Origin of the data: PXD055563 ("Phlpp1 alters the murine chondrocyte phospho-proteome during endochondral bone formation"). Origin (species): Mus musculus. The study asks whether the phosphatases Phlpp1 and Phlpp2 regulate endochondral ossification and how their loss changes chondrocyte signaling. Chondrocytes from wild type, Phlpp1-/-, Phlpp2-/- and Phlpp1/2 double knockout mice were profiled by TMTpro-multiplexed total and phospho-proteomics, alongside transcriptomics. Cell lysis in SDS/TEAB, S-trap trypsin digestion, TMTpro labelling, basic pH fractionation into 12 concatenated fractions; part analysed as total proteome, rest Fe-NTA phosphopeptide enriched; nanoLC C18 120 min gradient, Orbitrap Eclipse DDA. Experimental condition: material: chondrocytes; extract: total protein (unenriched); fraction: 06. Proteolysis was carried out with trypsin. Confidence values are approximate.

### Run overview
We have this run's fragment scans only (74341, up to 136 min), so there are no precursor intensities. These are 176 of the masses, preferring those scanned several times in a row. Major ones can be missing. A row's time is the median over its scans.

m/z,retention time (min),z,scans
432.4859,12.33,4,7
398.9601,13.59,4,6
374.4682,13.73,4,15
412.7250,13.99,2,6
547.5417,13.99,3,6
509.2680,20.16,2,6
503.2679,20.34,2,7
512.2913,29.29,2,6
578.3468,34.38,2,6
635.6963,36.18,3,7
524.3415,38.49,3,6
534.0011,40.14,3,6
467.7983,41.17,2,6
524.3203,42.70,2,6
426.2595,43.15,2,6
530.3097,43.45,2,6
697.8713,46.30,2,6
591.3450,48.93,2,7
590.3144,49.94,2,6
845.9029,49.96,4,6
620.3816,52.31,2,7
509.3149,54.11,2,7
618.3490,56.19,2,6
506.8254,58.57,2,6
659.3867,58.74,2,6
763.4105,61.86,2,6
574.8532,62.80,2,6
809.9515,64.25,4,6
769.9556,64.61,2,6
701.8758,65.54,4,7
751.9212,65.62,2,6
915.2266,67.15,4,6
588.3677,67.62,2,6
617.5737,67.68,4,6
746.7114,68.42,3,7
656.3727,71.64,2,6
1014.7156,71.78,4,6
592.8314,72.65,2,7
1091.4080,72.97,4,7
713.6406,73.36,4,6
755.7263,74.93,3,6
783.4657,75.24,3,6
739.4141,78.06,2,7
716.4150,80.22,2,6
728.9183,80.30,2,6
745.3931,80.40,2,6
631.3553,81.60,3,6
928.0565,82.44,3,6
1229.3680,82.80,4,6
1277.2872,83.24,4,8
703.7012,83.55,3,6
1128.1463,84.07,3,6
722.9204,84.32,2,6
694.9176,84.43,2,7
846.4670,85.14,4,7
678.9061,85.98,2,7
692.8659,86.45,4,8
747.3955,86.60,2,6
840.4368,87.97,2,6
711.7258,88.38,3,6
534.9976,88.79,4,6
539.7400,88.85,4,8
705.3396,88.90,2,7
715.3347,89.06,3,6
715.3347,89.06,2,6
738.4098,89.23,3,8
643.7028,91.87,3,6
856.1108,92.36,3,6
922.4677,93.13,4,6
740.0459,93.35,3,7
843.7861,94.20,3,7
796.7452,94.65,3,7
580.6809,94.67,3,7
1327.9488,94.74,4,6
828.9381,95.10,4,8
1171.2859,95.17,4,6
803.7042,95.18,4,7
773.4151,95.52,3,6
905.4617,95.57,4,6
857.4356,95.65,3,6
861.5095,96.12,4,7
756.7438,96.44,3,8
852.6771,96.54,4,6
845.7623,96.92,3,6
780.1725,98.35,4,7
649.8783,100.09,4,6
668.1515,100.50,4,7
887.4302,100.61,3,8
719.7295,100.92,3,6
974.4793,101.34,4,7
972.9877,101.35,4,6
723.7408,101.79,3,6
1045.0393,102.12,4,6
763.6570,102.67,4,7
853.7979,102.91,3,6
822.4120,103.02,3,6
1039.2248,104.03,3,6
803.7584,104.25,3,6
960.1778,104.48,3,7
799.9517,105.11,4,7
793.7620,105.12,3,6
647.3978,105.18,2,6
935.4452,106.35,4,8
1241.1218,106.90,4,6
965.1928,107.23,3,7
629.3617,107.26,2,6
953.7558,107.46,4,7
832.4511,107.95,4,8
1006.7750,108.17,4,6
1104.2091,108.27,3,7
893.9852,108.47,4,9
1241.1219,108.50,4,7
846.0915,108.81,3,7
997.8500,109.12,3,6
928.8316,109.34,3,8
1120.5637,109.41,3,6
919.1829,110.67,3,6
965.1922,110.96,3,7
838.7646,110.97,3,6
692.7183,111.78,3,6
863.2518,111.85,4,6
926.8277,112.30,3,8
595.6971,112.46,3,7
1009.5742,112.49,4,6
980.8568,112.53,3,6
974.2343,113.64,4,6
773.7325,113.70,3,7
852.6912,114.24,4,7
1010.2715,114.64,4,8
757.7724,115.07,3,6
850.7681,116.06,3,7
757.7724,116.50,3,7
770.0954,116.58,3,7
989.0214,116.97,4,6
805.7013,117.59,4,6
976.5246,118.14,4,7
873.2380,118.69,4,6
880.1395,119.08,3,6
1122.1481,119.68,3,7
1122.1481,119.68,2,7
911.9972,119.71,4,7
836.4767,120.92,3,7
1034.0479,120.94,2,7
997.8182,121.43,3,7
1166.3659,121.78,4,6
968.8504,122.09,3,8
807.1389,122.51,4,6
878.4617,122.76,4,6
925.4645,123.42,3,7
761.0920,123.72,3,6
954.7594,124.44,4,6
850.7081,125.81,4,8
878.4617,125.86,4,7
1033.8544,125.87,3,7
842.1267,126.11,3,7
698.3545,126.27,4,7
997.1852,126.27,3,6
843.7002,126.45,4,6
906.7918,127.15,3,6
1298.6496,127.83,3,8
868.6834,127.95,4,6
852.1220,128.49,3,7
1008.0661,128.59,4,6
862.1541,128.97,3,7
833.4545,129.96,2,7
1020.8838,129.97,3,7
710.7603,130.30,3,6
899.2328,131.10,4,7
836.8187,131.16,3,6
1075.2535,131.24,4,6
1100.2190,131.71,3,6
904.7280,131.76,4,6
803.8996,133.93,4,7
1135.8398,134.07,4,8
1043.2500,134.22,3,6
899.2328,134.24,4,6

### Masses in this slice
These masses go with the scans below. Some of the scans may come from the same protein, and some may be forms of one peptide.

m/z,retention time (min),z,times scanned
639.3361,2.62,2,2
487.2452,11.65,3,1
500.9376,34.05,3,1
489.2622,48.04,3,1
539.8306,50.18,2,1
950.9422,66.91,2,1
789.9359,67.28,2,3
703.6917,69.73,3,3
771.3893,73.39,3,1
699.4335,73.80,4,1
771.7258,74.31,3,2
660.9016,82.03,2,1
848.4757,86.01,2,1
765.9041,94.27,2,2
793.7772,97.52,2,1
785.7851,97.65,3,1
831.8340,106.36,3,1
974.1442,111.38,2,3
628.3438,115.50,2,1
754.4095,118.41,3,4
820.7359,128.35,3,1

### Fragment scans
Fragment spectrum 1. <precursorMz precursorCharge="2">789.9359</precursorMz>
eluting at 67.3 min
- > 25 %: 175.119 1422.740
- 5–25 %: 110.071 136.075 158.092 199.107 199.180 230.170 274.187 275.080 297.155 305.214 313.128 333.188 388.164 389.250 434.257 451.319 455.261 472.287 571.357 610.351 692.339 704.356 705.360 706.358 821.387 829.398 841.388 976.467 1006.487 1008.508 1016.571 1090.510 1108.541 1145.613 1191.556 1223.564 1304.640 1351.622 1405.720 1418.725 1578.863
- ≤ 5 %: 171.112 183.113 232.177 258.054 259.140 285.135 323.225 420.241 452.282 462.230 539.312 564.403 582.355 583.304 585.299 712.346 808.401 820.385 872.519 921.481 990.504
Proposed sequence: [TMTpro]-EEGSTLSVPTVR
Est. probability: 0.99
Interpreted peaks:
158.092: y1-17
175.119: y1
274.187: y2
305.214: intact tag
434.257: b1
455.261: y4-17
472.287: y4
571.357: y5
808.401: b5
872.519: y8
921.481: b6
990.504: b7-18
1008.508: b7
1016.571: y10
1145.613: y11
1578.863: precursor

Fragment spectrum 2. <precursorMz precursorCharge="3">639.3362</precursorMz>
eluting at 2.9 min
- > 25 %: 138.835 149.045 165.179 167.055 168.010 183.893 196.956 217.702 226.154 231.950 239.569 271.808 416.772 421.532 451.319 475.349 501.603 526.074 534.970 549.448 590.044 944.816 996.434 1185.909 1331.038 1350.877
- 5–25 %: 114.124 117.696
Proposed sequence: no confident match

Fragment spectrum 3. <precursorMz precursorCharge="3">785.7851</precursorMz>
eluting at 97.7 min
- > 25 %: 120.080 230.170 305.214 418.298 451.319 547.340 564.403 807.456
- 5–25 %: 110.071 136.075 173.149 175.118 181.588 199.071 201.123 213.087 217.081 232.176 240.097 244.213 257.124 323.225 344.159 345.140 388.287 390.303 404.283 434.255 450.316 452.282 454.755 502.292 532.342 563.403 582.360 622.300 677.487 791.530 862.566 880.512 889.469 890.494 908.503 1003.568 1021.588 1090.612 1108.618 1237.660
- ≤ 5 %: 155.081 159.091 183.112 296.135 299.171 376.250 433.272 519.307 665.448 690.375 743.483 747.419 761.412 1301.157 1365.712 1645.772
Proposed sequence: [TMTpro]-LEPYTLSEQQANLIK[TMTpro]
Est. probability: 0.99
Interpreted peaks:
136.075: imm. Y
183.112: internal-LS-18
199.071: internal-SE-18
201.123: internal-LS
217.081: internal-SE
257.124: internal-QQ
299.171: internal-ANL
305.214: intact tag
345.140: internal-SEQ
390.303: a1
418.298: b1
451.319: y1
547.340: b2
564.403: y2
677.487: y3
791.530: y4
807.456: b4
862.566: y5
880.512: a5
890.494: b5-18
908.503: b5
1003.568: b6-18
1021.588: b6
1090.612: b7-18
1108.618: b7
1237.660: b8
1365.712: b9

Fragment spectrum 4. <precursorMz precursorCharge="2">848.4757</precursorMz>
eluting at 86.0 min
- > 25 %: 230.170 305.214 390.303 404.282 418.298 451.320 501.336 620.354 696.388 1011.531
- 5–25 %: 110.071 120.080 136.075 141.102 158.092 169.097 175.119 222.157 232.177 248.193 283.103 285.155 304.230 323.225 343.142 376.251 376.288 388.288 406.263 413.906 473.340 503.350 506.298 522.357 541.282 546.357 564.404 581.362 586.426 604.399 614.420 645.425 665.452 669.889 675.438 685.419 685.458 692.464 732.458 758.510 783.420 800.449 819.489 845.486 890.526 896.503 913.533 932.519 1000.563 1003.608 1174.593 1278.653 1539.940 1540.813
Proposed sequence: [TMTpro]-IYDSLDYAK[TMTpro]
Est. probability: 0.99
Interpreted peaks:
136.075: imm. Y
305.214: intact tag
390.303: a1
418.298: b1
451.320: y1
522.357: y2
581.362: b2
685.419: y3
696.388: b3
783.420: b4
800.449: y4
896.503: b5
913.533: y5
1000.563: y6
1011.531: b6
1174.593: b7
1278.653: y8

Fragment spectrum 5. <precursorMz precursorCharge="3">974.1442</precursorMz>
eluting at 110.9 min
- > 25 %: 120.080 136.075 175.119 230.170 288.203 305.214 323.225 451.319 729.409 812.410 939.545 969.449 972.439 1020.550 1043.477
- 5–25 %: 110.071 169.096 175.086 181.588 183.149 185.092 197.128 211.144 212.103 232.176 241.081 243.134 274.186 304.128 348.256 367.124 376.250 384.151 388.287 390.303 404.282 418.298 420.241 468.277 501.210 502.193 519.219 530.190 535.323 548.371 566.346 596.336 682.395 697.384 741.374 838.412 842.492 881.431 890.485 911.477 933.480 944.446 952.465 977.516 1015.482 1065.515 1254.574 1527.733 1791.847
Proposed sequence: [TMTpro]-YQTDC[Carbamidomethyl]APNN[Deamidated]GYFMIPLYDK[TMTpro] as its M+1 isotope
Est. probability: 0.90
Interpreted peaks:
120.080: imm. F
136.075: imm. Y
169.096: internal-AP
183.149: internal-IP-28
211.144: internal-IP
212.103: internal-PN
305.214: intact tag
384.151: internal-PNN[Deamidated]G
451.319: y1
468.277: b1
566.346: y2
596.336: b2
697.384: b3
729.409: y3
812.410: b4
842.492: y4
939.545: y5
944.446: a5
972.439: b5
1015.482: a6
1043.477: b6
1254.574: b8

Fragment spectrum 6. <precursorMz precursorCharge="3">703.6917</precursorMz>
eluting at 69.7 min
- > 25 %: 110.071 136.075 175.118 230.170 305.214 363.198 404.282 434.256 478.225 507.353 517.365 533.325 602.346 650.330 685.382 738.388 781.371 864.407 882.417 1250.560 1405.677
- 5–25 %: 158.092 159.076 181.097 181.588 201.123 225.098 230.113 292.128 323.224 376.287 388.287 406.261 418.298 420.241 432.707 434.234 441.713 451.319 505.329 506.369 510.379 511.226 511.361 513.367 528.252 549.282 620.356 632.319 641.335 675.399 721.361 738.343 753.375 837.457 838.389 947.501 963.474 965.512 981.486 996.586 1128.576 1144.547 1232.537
Proposed sequence: [TMTpro]-DETMTVYQVPIHSER
Est. probability: 0.99
Interpreted peaks:
110.071: imm. H
136.075: imm. Y
158.092: y1-17
175.118: y1
305.214: intact tag
420.241: b1
511.226: y4-17
528.252: y4
549.282: b2
632.319: b3-18
641.335: y5
650.330: b3
721.361: y6-17
738.388: y6
753.375: a4
781.371: b4
837.457: y7
864.407: b5-18
882.417: b5
947.501: y8-18
963.474: b6-18
965.512: y8
981.486: b6
1128.576: y9
1144.547: b7

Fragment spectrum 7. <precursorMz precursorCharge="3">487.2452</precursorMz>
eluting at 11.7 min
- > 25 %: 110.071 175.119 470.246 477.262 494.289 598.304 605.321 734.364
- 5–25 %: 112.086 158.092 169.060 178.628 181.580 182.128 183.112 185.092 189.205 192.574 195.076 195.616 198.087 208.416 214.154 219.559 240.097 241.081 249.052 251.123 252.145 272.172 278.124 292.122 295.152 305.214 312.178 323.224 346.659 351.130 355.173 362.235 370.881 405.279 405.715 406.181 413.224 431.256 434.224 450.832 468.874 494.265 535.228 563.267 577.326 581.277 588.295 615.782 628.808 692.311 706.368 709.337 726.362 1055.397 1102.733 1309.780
Proposed sequence: [TMTpro]-GDQEQQGTHR
Est. probability: 0.99
Interpreted peaks:
110.071: imm. H
112.086: imm. R-17
158.092: y1-17
175.119: y1
295.152: y2-17
305.214: intact tag
312.178: y2
355.173: y6-17^2
362.235: b1
413.224: y3
470.246: y4
477.262: b2
577.326: a3
581.277: y5-17
588.295: b3-17
598.304: y5
605.321: b3
706.368: a4
709.337: y6-17
726.362: y6
734.364: b4

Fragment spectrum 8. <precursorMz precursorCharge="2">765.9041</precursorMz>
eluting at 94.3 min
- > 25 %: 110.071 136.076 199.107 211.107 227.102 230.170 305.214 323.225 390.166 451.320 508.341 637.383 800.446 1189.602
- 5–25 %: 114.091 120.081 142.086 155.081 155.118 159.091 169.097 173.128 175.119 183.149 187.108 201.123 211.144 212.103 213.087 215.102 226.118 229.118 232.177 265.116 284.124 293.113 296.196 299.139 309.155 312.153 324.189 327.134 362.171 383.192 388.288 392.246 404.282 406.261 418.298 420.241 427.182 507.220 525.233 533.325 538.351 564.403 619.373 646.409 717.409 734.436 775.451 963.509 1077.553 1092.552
Proposed sequence: [Acetyl]-VSIPEYYEGK[TMTpro]
Est. probability: 0.99
Interpreted peaks:
114.091: a1
136.076: imm. Y
142.086: b1
201.123: a2
211.107: b2-18
229.118: b2
305.214: intact tag
324.189: b3-18
390.166: internal-PEY
451.320: y1
508.341: y2
619.373: y3-18
637.383: y3
800.446: y4
963.509: y5
1092.552: y6
1189.602: y7

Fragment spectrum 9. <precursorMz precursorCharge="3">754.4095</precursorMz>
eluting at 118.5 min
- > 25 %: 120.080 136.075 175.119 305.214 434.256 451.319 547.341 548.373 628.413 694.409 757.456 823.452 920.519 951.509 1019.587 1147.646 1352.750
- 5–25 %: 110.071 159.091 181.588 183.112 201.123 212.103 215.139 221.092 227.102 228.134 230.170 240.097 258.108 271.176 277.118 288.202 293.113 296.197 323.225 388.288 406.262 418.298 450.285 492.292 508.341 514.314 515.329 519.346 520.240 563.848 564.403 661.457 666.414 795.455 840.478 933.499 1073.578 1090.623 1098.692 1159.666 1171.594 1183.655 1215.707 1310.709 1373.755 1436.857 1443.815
Proposed sequence: [TMTpro]-ELFEQYGAVYEINILR
Est. probability: 0.99
Interpreted peaks:
120.080: imm. F
136.075: imm. Y
175.119: y1
221.092: internal-YG
228.134: internal-IN
240.097: internal-EQ-18
258.108: internal-EQ
271.176: y2-17
277.118: internal-FE
288.202: y2
293.113: internal-YE
305.214: intact tag
406.262: a1
434.256: b1
515.329: y4
519.346: a2
520.240: internal-YEIN
547.341: b2
628.413: y5
666.414: a3
694.409: b3
757.456: y6
795.455: a4
823.452: b4
920.519: y7
933.499: b5-18
951.509: b5
1019.587: y8
1090.623: y9
1147.646: y10
1171.594: b7
1310.709: y11

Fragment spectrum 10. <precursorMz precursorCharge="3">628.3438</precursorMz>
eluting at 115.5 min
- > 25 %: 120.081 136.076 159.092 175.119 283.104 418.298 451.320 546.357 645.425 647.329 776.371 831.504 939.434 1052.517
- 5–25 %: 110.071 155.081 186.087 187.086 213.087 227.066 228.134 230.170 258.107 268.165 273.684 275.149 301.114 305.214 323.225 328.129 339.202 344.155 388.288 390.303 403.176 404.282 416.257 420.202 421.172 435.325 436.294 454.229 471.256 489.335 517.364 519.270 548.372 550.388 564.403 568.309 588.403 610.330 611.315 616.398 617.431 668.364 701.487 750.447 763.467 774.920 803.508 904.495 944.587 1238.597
Proposed sequence: [TMTpro]-IQVWLYEQVNMR
Est. probability: 0.99
Interpreted peaks:
136.076: imm. Y
159.092: imm. W
175.119: y1
228.134: internal-QV
258.107: internal-EQ
305.214: intact tag
390.303: a1
403.176: y3-17
418.298: b1
420.202: y3
421.172: internal-YEQ
519.270: y4
546.357: b2
617.431: a3
645.425: b3
647.329: y5
776.371: y6
803.508: a4
831.504: b4
939.434: y7
944.587: b5
1052.517: y8
1238.597: y9

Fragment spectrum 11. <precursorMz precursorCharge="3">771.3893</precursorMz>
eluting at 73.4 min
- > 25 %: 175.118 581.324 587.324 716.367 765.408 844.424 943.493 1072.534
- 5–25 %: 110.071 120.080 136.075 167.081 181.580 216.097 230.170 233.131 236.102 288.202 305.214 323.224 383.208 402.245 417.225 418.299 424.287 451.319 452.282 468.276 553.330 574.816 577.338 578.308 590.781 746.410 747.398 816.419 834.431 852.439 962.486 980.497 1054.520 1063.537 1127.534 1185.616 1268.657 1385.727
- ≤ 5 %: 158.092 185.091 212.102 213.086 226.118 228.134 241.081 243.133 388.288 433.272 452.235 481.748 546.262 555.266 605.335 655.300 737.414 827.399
Proposed sequence: [TMTpro]-FEPSSQM[Oxidation]IEVQEGQNLR
Est. probability: 0.99
Interpreted peaks:
120.080: imm. F
158.092: y1-17
167.081: internal-PS-18
175.118: y1
185.091: internal-PS
216.097: internal-SQ
228.134: internal-VQ
243.133: internal-IE
288.202: y2
305.214: intact tag
402.245: y3
424.287: a1
452.282: b1
553.330: a2
581.324: b2
587.324: y5
716.367: y6
737.414: a4
747.398: b4-18
765.408: b4
827.399: y7-17
834.431: b5-18
844.424: y7
852.439: b5
943.493: y8
962.486: b6-18
980.497: b6
1054.520: y9-18
1063.537: b7-64
1072.534: y9
1127.534: b7
1185.616: y10
1268.657: y11-64

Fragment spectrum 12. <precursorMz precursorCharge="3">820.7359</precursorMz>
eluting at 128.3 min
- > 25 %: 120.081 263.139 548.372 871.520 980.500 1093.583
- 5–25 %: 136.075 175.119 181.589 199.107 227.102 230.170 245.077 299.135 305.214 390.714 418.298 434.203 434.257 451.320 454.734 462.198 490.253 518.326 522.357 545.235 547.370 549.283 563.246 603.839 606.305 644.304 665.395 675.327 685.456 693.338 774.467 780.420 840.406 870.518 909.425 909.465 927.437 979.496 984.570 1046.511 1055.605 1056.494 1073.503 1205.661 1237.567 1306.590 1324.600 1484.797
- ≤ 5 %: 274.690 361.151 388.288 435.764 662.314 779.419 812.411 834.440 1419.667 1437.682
Proposed sequence: [TMTpro]-EDGSFSFYSLPSGGYTVVPF
Est. probability: 0.99
Interpreted peaks:
120.081: imm. F
136.075: imm. Y
263.139: y2
299.135: internal-PSGG
305.214: intact tag
434.257: b1
462.198: internal-PSGGY
545.235: internal-FSFY
549.283: b2
563.246: internal-PSGGYT
606.305: b3
675.327: b4-18
693.338: b4
812.411: a5
840.406: b5
909.425: b6-18
927.437: b6
1056.494: b7-18
1237.567: b8
1306.590: b9-18
1324.600: b9
1419.667: b10-18
1437.682: b10

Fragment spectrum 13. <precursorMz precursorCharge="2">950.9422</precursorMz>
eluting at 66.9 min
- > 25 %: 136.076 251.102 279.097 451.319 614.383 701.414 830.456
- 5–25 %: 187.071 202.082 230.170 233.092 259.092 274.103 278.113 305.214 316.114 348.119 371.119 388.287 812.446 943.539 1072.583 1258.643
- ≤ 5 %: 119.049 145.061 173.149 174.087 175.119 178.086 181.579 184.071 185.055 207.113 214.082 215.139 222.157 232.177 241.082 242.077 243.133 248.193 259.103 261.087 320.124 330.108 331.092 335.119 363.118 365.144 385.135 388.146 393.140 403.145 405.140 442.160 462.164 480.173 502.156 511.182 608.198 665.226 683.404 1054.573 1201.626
Proposed sequence: YDYNSGEELESYK[TMTpro]
Est. probability: 0.98
Interpreted peaks:
136.076: imm. Y
145.061: internal-SG
174.087: internal-NS-28
184.071: internal-NS-18
187.071: internal-GE
202.082: internal-NS
215.139: internal-EL-28
241.082: internal-EE-18
243.133: internal-EL
251.102: a2
259.092: internal-EE
259.103: internal-NSG
261.087: b2-18
274.103: internal-SGE
278.113: internal-YN
279.097: b2
305.214: intact tag
316.114: internal-GEE
365.144: internal-YNS
388.146: internal-NSGE
393.140: internal-DYN
403.145: internal-SGEE
442.160: b3
451.319: y1
480.173: internal-DYNS
614.383: y2
683.404: y3-18
701.414: y3
812.446: y4-18
830.456: y4
943.539: y5
1054.573: y6-18
1072.583: y6
1201.626: y7
1258.643: y8

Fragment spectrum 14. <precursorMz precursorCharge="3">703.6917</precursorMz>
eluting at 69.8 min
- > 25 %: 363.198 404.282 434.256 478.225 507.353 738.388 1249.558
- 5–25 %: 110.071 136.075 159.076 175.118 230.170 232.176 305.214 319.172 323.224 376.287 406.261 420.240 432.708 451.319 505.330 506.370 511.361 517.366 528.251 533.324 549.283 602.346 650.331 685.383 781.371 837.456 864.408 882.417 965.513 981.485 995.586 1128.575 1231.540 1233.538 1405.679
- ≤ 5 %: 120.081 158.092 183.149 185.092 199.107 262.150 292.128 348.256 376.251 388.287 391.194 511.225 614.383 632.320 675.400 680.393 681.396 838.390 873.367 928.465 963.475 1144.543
Same precursor as scan 6 and at about the same time. Recurring here: scan 6's b6, b7, y1, y4, y6, y7, y8 and y9.
Proposed sequence: [TMTpro]-DETMTVYQVPIHSER
Est. probability: 0.99
Interpreted peaks:
110.071: imm. H
136.075: imm. Y
158.092: y1-17
175.118: y1
305.214: intact tag
391.194: y3
420.240: b1
511.225: y4-17
528.251: y4
549.283: b2
632.320: b3-18
650.331: b3
738.388: y6
781.371: b4
837.456: y7
864.408: b5-18
882.417: b5
963.475: b6-18
965.513: y8
981.485: b6
1128.575: y9
1144.543: b7

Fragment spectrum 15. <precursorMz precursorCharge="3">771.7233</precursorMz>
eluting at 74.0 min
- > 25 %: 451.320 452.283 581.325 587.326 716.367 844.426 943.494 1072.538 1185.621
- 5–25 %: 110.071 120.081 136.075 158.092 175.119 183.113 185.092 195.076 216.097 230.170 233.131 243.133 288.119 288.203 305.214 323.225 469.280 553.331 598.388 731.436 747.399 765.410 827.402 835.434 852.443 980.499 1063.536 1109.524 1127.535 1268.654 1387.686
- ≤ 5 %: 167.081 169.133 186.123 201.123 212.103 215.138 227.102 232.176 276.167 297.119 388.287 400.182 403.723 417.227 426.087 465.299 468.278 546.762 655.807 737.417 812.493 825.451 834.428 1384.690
Proposed sequence: [TMTpro]-FEPSSQM[Oxidation]IEVQEGQNLR as its M+1 isotope
Est. probability: 0.99
Interpreted peaks:
120.081: imm. F
158.092: y1-17
167.081: internal-PS-18
175.119: y1
185.092: internal-PS
215.138: internal-IE-28
216.097: internal-SQ
227.102: internal-EP
243.133: internal-IE
288.203: y2
305.214: intact tag
400.182: internal-PSSQ
452.283: b1
553.331: a2
581.325: b2
587.326: y5
716.367: y6
737.417: a4
747.399: b4-18
765.410: b4
827.402: y7-17
834.428: b5-18
835.434: b5-18 13C
844.426: y7
852.443: b5
943.494: y8
980.499: b6
1063.536: b7-64
1072.538: y9
1109.524: b7-18
1127.535: b7
1185.621: y10
1268.654: y11-64

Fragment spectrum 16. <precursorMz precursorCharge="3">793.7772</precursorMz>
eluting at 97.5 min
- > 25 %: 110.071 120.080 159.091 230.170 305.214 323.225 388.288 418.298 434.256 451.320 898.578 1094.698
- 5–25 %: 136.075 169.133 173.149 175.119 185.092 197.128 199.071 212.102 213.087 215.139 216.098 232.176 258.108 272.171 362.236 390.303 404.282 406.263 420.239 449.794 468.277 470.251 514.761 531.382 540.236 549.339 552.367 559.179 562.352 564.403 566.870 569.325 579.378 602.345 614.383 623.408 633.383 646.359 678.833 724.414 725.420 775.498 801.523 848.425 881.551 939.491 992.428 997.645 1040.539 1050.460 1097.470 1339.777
Proposed sequence: [TMTpro]-LMNEFTNMPVPPK[TMTpro]PR
Est. probability: 0.99
Interpreted peaks:
120.080: imm. F
175.119: y1
272.171: y2
305.214: intact tag
390.303: a1
418.298: b1
449.794: y5^2
549.339: b2
646.359: b3-17
801.523: y4
881.551: y5-17
898.578: y5
939.491: b5
997.645: y6
1040.539: b6
1094.698: y7
1339.777: y9

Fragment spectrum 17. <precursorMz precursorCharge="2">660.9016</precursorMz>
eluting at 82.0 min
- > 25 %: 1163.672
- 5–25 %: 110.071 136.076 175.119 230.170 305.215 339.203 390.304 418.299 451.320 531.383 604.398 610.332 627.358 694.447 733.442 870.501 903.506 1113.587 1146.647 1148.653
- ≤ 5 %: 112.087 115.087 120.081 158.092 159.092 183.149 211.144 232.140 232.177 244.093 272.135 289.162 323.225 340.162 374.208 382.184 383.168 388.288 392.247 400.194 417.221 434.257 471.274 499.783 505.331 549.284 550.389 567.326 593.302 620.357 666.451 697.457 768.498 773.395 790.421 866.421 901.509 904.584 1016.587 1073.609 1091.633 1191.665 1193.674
Proposed sequence: [TMTpro]-ILYPIQGGR
Est. probability: 0.99
Interpreted peaks:
112.087: imm. R-17
136.076: imm. Y
158.092: y1-17
175.119: y1
232.140: y2
272.135: y3-17
289.162: y3
305.215: intact tag
339.203: internal-PIQ
374.208: internal-LYP
390.304: a1
400.194: y4-17
417.221: y4
418.299: b1
531.383: b2
610.332: y6-17
627.358: y6
666.451: a3
694.447: b3
773.395: y7-17
790.421: y7
903.506: y8
904.584: b5

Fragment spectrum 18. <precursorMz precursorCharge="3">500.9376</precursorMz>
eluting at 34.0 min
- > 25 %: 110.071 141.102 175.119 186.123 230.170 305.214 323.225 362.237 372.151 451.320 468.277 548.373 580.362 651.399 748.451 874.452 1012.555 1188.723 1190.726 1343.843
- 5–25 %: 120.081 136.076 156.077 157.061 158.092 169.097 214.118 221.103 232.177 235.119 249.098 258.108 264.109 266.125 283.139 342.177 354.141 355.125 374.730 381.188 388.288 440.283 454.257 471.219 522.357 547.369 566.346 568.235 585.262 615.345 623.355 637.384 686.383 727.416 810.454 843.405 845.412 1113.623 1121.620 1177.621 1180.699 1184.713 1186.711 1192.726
Proposed sequence: NVQENPAPAEK[TMTpro]
Est. probability: 0.99
Interpreted peaks:
186.123: a2
214.118: b2
283.139: internal-NPA
305.214: intact tag
342.177: b3
354.141: internal-QEN-18
372.151: internal-QEN
374.730: y4^2
451.320: y1
471.219: b4
568.235: b5-17
580.362: y2
585.262: b5
651.399: y3
748.451: y4

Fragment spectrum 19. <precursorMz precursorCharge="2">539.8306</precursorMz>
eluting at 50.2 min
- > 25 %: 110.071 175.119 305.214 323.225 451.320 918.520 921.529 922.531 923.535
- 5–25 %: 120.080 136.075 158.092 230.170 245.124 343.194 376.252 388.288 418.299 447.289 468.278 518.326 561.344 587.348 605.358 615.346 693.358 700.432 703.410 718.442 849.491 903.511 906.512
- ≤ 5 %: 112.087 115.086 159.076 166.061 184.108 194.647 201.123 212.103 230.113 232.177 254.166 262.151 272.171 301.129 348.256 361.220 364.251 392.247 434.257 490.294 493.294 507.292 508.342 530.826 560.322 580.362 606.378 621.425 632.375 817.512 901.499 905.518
Proposed sequence: [TMTpro]-AAASLVSR
Est. probability: 0.99
Interpreted peaks:
112.087: imm. R-17
158.092: y1-17
175.119: y1
212.103: internal-AAS-18
230.113: internal-AAS
245.124: y2-17
262.151: y2
305.214: intact tag
348.256: a1
361.220: y3
376.252: b1
447.289: b2
518.326: b3
530.826: precursor-18^2
587.348: b4-18
605.358: b4
615.346: y6-17
632.375: y6
700.432: b5-18
703.410: y7
718.442: b5
817.512: b6

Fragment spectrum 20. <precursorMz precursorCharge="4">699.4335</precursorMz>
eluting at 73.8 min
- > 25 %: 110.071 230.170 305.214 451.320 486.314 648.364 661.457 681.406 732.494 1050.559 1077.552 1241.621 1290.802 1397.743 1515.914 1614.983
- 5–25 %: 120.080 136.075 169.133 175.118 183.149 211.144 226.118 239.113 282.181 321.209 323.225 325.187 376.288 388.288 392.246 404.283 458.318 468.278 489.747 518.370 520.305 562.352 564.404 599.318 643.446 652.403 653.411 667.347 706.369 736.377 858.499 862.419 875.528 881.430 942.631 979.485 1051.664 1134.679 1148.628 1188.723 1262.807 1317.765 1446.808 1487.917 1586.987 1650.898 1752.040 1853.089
Proposed sequence: [TMTpro]-SQQPLK[TMTpro]PQVHTPIAPIK[TMTpro]
Est. probability: 0.99
Interpreted peaks:
110.071: imm. H
183.149: internal-PL-28
211.144: internal-PL
226.118: internal-QP
239.113: internal-HT
282.181: internal-PIA
305.214: intact tag
325.187: internal-PQV
392.246: b1
451.320: y1
520.305: b2
564.404: y2
643.446: y3-18
648.364: b3
661.457: y3
732.494: y4
858.499: b5
942.631: y6
1262.807: a6
1290.802: b6
1487.917: a8
1515.914: b8
1586.987: a9
1614.983: b9
1752.040: b10
1853.089: b11

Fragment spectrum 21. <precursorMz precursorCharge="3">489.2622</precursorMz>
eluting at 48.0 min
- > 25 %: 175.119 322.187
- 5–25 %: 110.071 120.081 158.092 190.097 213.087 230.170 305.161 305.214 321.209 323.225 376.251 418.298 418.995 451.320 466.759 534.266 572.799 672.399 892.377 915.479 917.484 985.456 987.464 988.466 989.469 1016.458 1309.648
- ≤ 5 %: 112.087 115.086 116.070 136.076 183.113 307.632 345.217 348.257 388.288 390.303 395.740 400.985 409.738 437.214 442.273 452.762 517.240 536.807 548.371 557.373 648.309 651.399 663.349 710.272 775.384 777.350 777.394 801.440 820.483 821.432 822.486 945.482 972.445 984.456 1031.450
Proposed sequence: [TMTpro]-LRDENPDFR
Est. probability: 0.99
Interpreted peaks:
112.087: imm. R-17
120.081: imm. F
158.092: y1-17
175.119: y1
213.087: internal-PD
305.161: y2-17
305.214: intact tag
322.187: y2
345.217: b3^2
390.303: a1
409.738: b4^2
418.298: b1
437.214: y3
466.759: b5^2
517.240: y4-17
534.266: y4
557.373: b2-17
572.799: b7^2
648.309: y5
672.399: b3-17
777.350: y6
801.440: b4-17
892.377: y7
915.479: b5-17
1031.450: y8-17

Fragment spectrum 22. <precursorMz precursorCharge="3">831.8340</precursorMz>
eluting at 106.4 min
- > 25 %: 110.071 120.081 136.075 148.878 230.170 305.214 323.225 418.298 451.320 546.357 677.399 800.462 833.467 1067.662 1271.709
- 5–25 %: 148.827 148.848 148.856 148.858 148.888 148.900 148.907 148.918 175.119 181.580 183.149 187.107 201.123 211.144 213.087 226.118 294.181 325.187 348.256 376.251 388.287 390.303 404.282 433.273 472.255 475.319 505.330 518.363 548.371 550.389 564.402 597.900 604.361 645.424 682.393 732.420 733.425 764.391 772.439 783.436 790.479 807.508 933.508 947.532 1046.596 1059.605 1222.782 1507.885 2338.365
Proposed sequence: [TMTpro]-AGLMLK[TMTpro]PQVFPLTVTNR
Est. probability: 0.99
Interpreted peaks:
120.081: imm. F
175.119: y1
305.214: intact tag
325.187: internal-PQV
348.256: a1
376.251: b1
433.273: b2
472.255: y4-17
518.363: a3
546.357: b3
677.399: b4
682.393: internal-PQVFPL
783.436: y7-17
790.479: b5
800.462: y7
947.532: y8
1046.596: y9
1222.782: b6
1271.709: y11

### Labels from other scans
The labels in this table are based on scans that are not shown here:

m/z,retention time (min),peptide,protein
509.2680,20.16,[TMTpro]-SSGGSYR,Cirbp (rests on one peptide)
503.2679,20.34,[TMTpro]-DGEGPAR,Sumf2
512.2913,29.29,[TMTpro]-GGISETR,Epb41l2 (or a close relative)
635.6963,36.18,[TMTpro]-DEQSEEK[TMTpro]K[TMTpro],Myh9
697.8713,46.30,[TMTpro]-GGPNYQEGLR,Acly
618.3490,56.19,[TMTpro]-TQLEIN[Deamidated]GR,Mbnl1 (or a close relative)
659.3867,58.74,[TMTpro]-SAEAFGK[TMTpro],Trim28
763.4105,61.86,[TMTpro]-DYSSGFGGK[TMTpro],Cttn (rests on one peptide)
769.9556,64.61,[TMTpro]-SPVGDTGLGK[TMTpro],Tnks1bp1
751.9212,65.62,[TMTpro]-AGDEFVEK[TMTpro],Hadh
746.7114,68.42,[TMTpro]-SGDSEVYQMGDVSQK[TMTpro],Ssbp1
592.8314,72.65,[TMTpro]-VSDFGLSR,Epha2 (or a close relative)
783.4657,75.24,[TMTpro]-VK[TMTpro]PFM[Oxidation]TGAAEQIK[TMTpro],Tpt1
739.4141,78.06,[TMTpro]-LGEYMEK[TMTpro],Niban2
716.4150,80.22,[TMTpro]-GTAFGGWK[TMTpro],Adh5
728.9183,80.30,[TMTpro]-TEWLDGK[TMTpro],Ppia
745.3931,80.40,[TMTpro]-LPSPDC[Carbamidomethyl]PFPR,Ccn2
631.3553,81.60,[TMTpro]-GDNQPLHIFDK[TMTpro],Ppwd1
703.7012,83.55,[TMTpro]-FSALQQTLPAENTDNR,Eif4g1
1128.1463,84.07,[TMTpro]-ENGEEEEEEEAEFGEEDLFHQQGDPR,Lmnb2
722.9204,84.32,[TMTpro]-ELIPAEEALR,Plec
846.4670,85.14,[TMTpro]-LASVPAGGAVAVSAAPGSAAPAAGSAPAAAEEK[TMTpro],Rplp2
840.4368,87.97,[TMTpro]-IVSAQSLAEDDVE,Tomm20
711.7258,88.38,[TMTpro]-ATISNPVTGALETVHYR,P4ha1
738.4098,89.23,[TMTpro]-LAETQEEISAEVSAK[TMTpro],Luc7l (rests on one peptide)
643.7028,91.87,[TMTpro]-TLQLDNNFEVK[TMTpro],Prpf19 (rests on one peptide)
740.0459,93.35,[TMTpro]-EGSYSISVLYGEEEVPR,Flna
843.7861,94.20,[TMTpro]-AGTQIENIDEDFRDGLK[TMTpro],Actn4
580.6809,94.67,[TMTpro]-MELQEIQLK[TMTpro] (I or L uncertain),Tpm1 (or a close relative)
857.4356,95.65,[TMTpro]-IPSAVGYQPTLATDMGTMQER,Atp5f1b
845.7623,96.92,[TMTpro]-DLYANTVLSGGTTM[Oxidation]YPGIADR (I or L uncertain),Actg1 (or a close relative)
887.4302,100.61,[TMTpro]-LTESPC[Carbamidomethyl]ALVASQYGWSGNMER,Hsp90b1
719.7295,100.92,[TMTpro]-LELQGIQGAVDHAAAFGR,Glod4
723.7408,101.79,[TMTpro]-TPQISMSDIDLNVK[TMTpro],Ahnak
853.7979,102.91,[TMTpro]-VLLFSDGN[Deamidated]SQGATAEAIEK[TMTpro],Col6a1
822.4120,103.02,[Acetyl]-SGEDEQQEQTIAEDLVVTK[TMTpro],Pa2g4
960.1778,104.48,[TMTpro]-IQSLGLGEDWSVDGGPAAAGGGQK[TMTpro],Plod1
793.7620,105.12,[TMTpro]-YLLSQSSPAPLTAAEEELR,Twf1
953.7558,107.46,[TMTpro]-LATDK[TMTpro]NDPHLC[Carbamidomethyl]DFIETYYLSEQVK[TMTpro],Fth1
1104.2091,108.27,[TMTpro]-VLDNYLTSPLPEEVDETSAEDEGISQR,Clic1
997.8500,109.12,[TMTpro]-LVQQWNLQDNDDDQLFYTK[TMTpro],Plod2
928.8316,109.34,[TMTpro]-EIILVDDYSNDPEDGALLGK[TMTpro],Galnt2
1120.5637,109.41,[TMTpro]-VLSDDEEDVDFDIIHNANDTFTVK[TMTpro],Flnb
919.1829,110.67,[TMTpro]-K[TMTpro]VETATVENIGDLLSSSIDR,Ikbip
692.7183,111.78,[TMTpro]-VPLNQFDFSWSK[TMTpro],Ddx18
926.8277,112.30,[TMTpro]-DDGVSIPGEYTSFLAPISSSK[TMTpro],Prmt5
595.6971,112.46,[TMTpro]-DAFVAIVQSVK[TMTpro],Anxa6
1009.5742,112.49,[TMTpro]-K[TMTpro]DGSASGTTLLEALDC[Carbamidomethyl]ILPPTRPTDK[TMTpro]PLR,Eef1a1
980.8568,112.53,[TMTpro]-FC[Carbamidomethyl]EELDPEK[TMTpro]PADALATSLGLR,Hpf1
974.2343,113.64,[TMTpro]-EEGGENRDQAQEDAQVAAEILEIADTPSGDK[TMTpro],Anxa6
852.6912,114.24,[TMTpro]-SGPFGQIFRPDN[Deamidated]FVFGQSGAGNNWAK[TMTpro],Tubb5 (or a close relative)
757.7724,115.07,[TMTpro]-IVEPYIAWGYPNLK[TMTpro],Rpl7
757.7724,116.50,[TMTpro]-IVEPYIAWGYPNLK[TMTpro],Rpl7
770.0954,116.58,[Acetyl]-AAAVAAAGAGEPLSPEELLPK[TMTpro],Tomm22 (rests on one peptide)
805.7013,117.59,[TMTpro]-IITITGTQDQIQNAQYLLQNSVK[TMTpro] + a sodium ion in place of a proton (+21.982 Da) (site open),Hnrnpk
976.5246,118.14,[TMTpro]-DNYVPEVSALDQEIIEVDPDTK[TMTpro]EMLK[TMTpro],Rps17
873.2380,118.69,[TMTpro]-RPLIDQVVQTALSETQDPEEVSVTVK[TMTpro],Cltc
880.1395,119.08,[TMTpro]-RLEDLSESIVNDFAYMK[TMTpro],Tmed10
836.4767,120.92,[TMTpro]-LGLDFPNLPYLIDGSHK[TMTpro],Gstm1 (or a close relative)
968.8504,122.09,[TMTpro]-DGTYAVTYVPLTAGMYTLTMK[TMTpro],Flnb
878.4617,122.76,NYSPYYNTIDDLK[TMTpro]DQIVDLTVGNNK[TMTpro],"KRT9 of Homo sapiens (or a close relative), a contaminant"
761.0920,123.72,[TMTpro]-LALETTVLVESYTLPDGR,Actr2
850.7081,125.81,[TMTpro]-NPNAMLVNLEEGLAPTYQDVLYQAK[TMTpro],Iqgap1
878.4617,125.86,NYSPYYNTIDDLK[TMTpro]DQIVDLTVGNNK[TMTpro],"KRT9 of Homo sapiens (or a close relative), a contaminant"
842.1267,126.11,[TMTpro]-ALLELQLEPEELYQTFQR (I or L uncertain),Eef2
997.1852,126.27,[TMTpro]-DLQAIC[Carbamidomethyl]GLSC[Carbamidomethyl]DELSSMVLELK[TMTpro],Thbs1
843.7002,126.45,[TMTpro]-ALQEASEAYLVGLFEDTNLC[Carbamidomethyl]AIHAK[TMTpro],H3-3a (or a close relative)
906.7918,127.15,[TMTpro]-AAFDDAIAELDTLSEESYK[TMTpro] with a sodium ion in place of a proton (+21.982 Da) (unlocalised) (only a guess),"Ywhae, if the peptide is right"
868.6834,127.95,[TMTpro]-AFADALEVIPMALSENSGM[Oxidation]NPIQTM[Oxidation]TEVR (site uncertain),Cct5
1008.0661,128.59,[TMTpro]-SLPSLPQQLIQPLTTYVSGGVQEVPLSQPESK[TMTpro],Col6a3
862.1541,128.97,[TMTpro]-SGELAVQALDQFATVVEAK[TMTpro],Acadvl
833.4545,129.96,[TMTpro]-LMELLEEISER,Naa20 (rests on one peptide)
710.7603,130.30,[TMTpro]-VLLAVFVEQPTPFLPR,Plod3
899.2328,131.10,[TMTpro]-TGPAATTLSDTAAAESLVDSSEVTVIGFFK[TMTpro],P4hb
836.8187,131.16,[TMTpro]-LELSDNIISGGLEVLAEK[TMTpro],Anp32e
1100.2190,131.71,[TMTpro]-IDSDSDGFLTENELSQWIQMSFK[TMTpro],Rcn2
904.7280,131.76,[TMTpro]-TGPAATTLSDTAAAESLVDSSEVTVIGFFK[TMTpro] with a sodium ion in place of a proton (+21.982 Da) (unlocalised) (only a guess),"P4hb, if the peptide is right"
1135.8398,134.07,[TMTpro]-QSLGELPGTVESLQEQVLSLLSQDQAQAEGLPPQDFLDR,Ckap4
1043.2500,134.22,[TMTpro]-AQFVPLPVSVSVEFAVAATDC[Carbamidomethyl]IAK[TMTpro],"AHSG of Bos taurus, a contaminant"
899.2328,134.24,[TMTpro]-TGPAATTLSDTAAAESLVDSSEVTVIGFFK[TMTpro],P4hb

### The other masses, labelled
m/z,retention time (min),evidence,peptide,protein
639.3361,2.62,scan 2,unknown,-
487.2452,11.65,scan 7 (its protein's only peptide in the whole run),[TMTpro]-GDQEQQGTHR,Cd1d1 (or a close relative) (rests on one peptide)
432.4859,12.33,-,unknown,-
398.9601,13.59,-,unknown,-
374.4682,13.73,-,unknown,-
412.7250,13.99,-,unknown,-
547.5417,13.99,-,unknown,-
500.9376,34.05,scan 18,NVQENPAPAEK[TMTpro],Elac2
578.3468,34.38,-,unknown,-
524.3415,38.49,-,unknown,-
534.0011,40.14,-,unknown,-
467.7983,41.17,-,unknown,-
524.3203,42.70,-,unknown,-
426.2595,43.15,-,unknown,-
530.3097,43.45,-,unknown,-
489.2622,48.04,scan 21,[TMTpro]-LRDENPDFR,Far1
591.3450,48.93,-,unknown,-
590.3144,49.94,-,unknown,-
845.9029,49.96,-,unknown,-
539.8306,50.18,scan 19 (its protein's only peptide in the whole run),[TMTpro]-AAASLVSR,Ralgapa1 (rests on one peptide)
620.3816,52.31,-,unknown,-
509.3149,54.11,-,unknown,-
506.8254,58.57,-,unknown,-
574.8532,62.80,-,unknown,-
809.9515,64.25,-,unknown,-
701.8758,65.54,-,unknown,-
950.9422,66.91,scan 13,YDYNSGEELESYK[TMTpro],Strap
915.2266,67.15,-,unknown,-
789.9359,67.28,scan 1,[TMTpro]-EEGSTLSVPTVR,Elac2
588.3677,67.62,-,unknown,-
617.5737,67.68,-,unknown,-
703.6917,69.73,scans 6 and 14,[TMTpro]-DETMTVYQVPIHSER,Elac2
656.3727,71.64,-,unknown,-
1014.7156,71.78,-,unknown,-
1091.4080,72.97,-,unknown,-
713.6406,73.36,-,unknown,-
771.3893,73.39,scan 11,[TMTpro]-FEPSSQM[Oxidation]IEVQEGQNLR,Nomo1
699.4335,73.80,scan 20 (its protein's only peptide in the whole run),[TMTpro]-SQQPLK[TMTpro]PQVHTPIAPIK[TMTpro],Scyl2 (rests on one peptide)
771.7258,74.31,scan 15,[TMTpro]-FEPSSQM[Oxidation]IEVQEGQNLR as its M+1 isotope,Nomo1
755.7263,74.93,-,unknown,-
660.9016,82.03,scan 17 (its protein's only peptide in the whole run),[TMTpro]-ILYPIQGGR,Cd68 (rests on one peptide)
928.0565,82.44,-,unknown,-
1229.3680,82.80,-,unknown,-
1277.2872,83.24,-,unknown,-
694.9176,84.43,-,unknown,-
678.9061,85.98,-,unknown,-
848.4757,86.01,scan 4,[TMTpro]-IYDSLDYAK[TMTpro],Rps24
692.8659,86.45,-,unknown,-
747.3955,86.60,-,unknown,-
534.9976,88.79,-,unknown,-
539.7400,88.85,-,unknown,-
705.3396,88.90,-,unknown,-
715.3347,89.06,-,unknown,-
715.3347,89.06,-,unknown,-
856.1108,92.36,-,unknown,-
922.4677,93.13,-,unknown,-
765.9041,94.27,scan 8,[Acetyl]-VSIPEYYEGK[TMTpro],Far1
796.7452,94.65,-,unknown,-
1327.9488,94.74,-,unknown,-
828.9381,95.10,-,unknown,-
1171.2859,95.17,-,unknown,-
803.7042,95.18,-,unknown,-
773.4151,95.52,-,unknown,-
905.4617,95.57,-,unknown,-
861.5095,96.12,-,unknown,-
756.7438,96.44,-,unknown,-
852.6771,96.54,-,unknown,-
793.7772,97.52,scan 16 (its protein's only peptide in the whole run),[TMTpro]-LMNEFTNMPVPPK[TMTpro]PR,Usp10 (rests on one peptide)
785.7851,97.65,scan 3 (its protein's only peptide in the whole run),[TMTpro]-LEPYTLSEQQANLIK[TMTpro],Uhrf1 (rests on one peptide)
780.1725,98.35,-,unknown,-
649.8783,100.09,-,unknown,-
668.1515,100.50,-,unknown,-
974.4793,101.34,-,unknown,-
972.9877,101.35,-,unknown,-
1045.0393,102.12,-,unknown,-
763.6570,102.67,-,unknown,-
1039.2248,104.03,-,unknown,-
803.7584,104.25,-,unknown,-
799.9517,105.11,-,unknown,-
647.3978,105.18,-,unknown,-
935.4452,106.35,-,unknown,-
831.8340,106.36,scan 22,[TMTpro]-AGLMLK[TMTpro]PQVFPLTVTNR,Nomo1
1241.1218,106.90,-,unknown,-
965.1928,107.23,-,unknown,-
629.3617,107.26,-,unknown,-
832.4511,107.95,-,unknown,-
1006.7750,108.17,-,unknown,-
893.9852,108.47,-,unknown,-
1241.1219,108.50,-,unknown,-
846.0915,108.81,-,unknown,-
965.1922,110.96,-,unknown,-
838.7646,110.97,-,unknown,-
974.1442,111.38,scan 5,[TMTpro]-YQTDC[Carbamidomethyl]APNN[Deamidated]GYFMIPLYDK[TMTpro] as its M+1 isotope,Nomo1
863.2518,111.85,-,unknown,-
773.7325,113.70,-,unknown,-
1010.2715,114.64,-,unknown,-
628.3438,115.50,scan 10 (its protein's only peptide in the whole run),[TMTpro]-IQVWLYEQVNMR,Snrpe (rests on one peptide)
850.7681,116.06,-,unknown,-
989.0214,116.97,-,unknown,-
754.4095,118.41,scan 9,[TMTpro]-ELFEQYGAVYEINILR,Celf1
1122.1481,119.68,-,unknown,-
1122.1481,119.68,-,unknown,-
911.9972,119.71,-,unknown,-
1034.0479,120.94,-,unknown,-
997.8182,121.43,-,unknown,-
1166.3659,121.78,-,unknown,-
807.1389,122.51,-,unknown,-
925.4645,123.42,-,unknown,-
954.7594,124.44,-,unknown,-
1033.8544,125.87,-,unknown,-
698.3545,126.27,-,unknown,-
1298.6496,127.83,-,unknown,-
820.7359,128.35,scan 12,[TMTpro]-EDGSFSFYSLPSGGYTVVPF,Nomo1
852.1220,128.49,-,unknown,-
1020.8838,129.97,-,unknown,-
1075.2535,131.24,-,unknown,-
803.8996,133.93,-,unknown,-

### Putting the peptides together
- Scans 1, 6, 14 and 18: 3 peptides of Zinc phosphodiesterase ELAC protein 2 (Elac2, Q80Y81). These scans cover residues 167-181, 403-414 and 462-472 of its 831 residues.
- Scans 5, 11, 12, 15 and 22: 4 peptides of BOS complex subunit NOMO1 (Nomo1, Q6GQT9). These scans cover residues 59-77, 267-286, 467-483 and 927-943 of its 1214 residues.
- Scans 8 and 21: 2 peptides of Fatty acyl-CoA reductase 1 (Far1, Q922J9). These scans cover residues 2-11 and 68-76 of its 515 residues.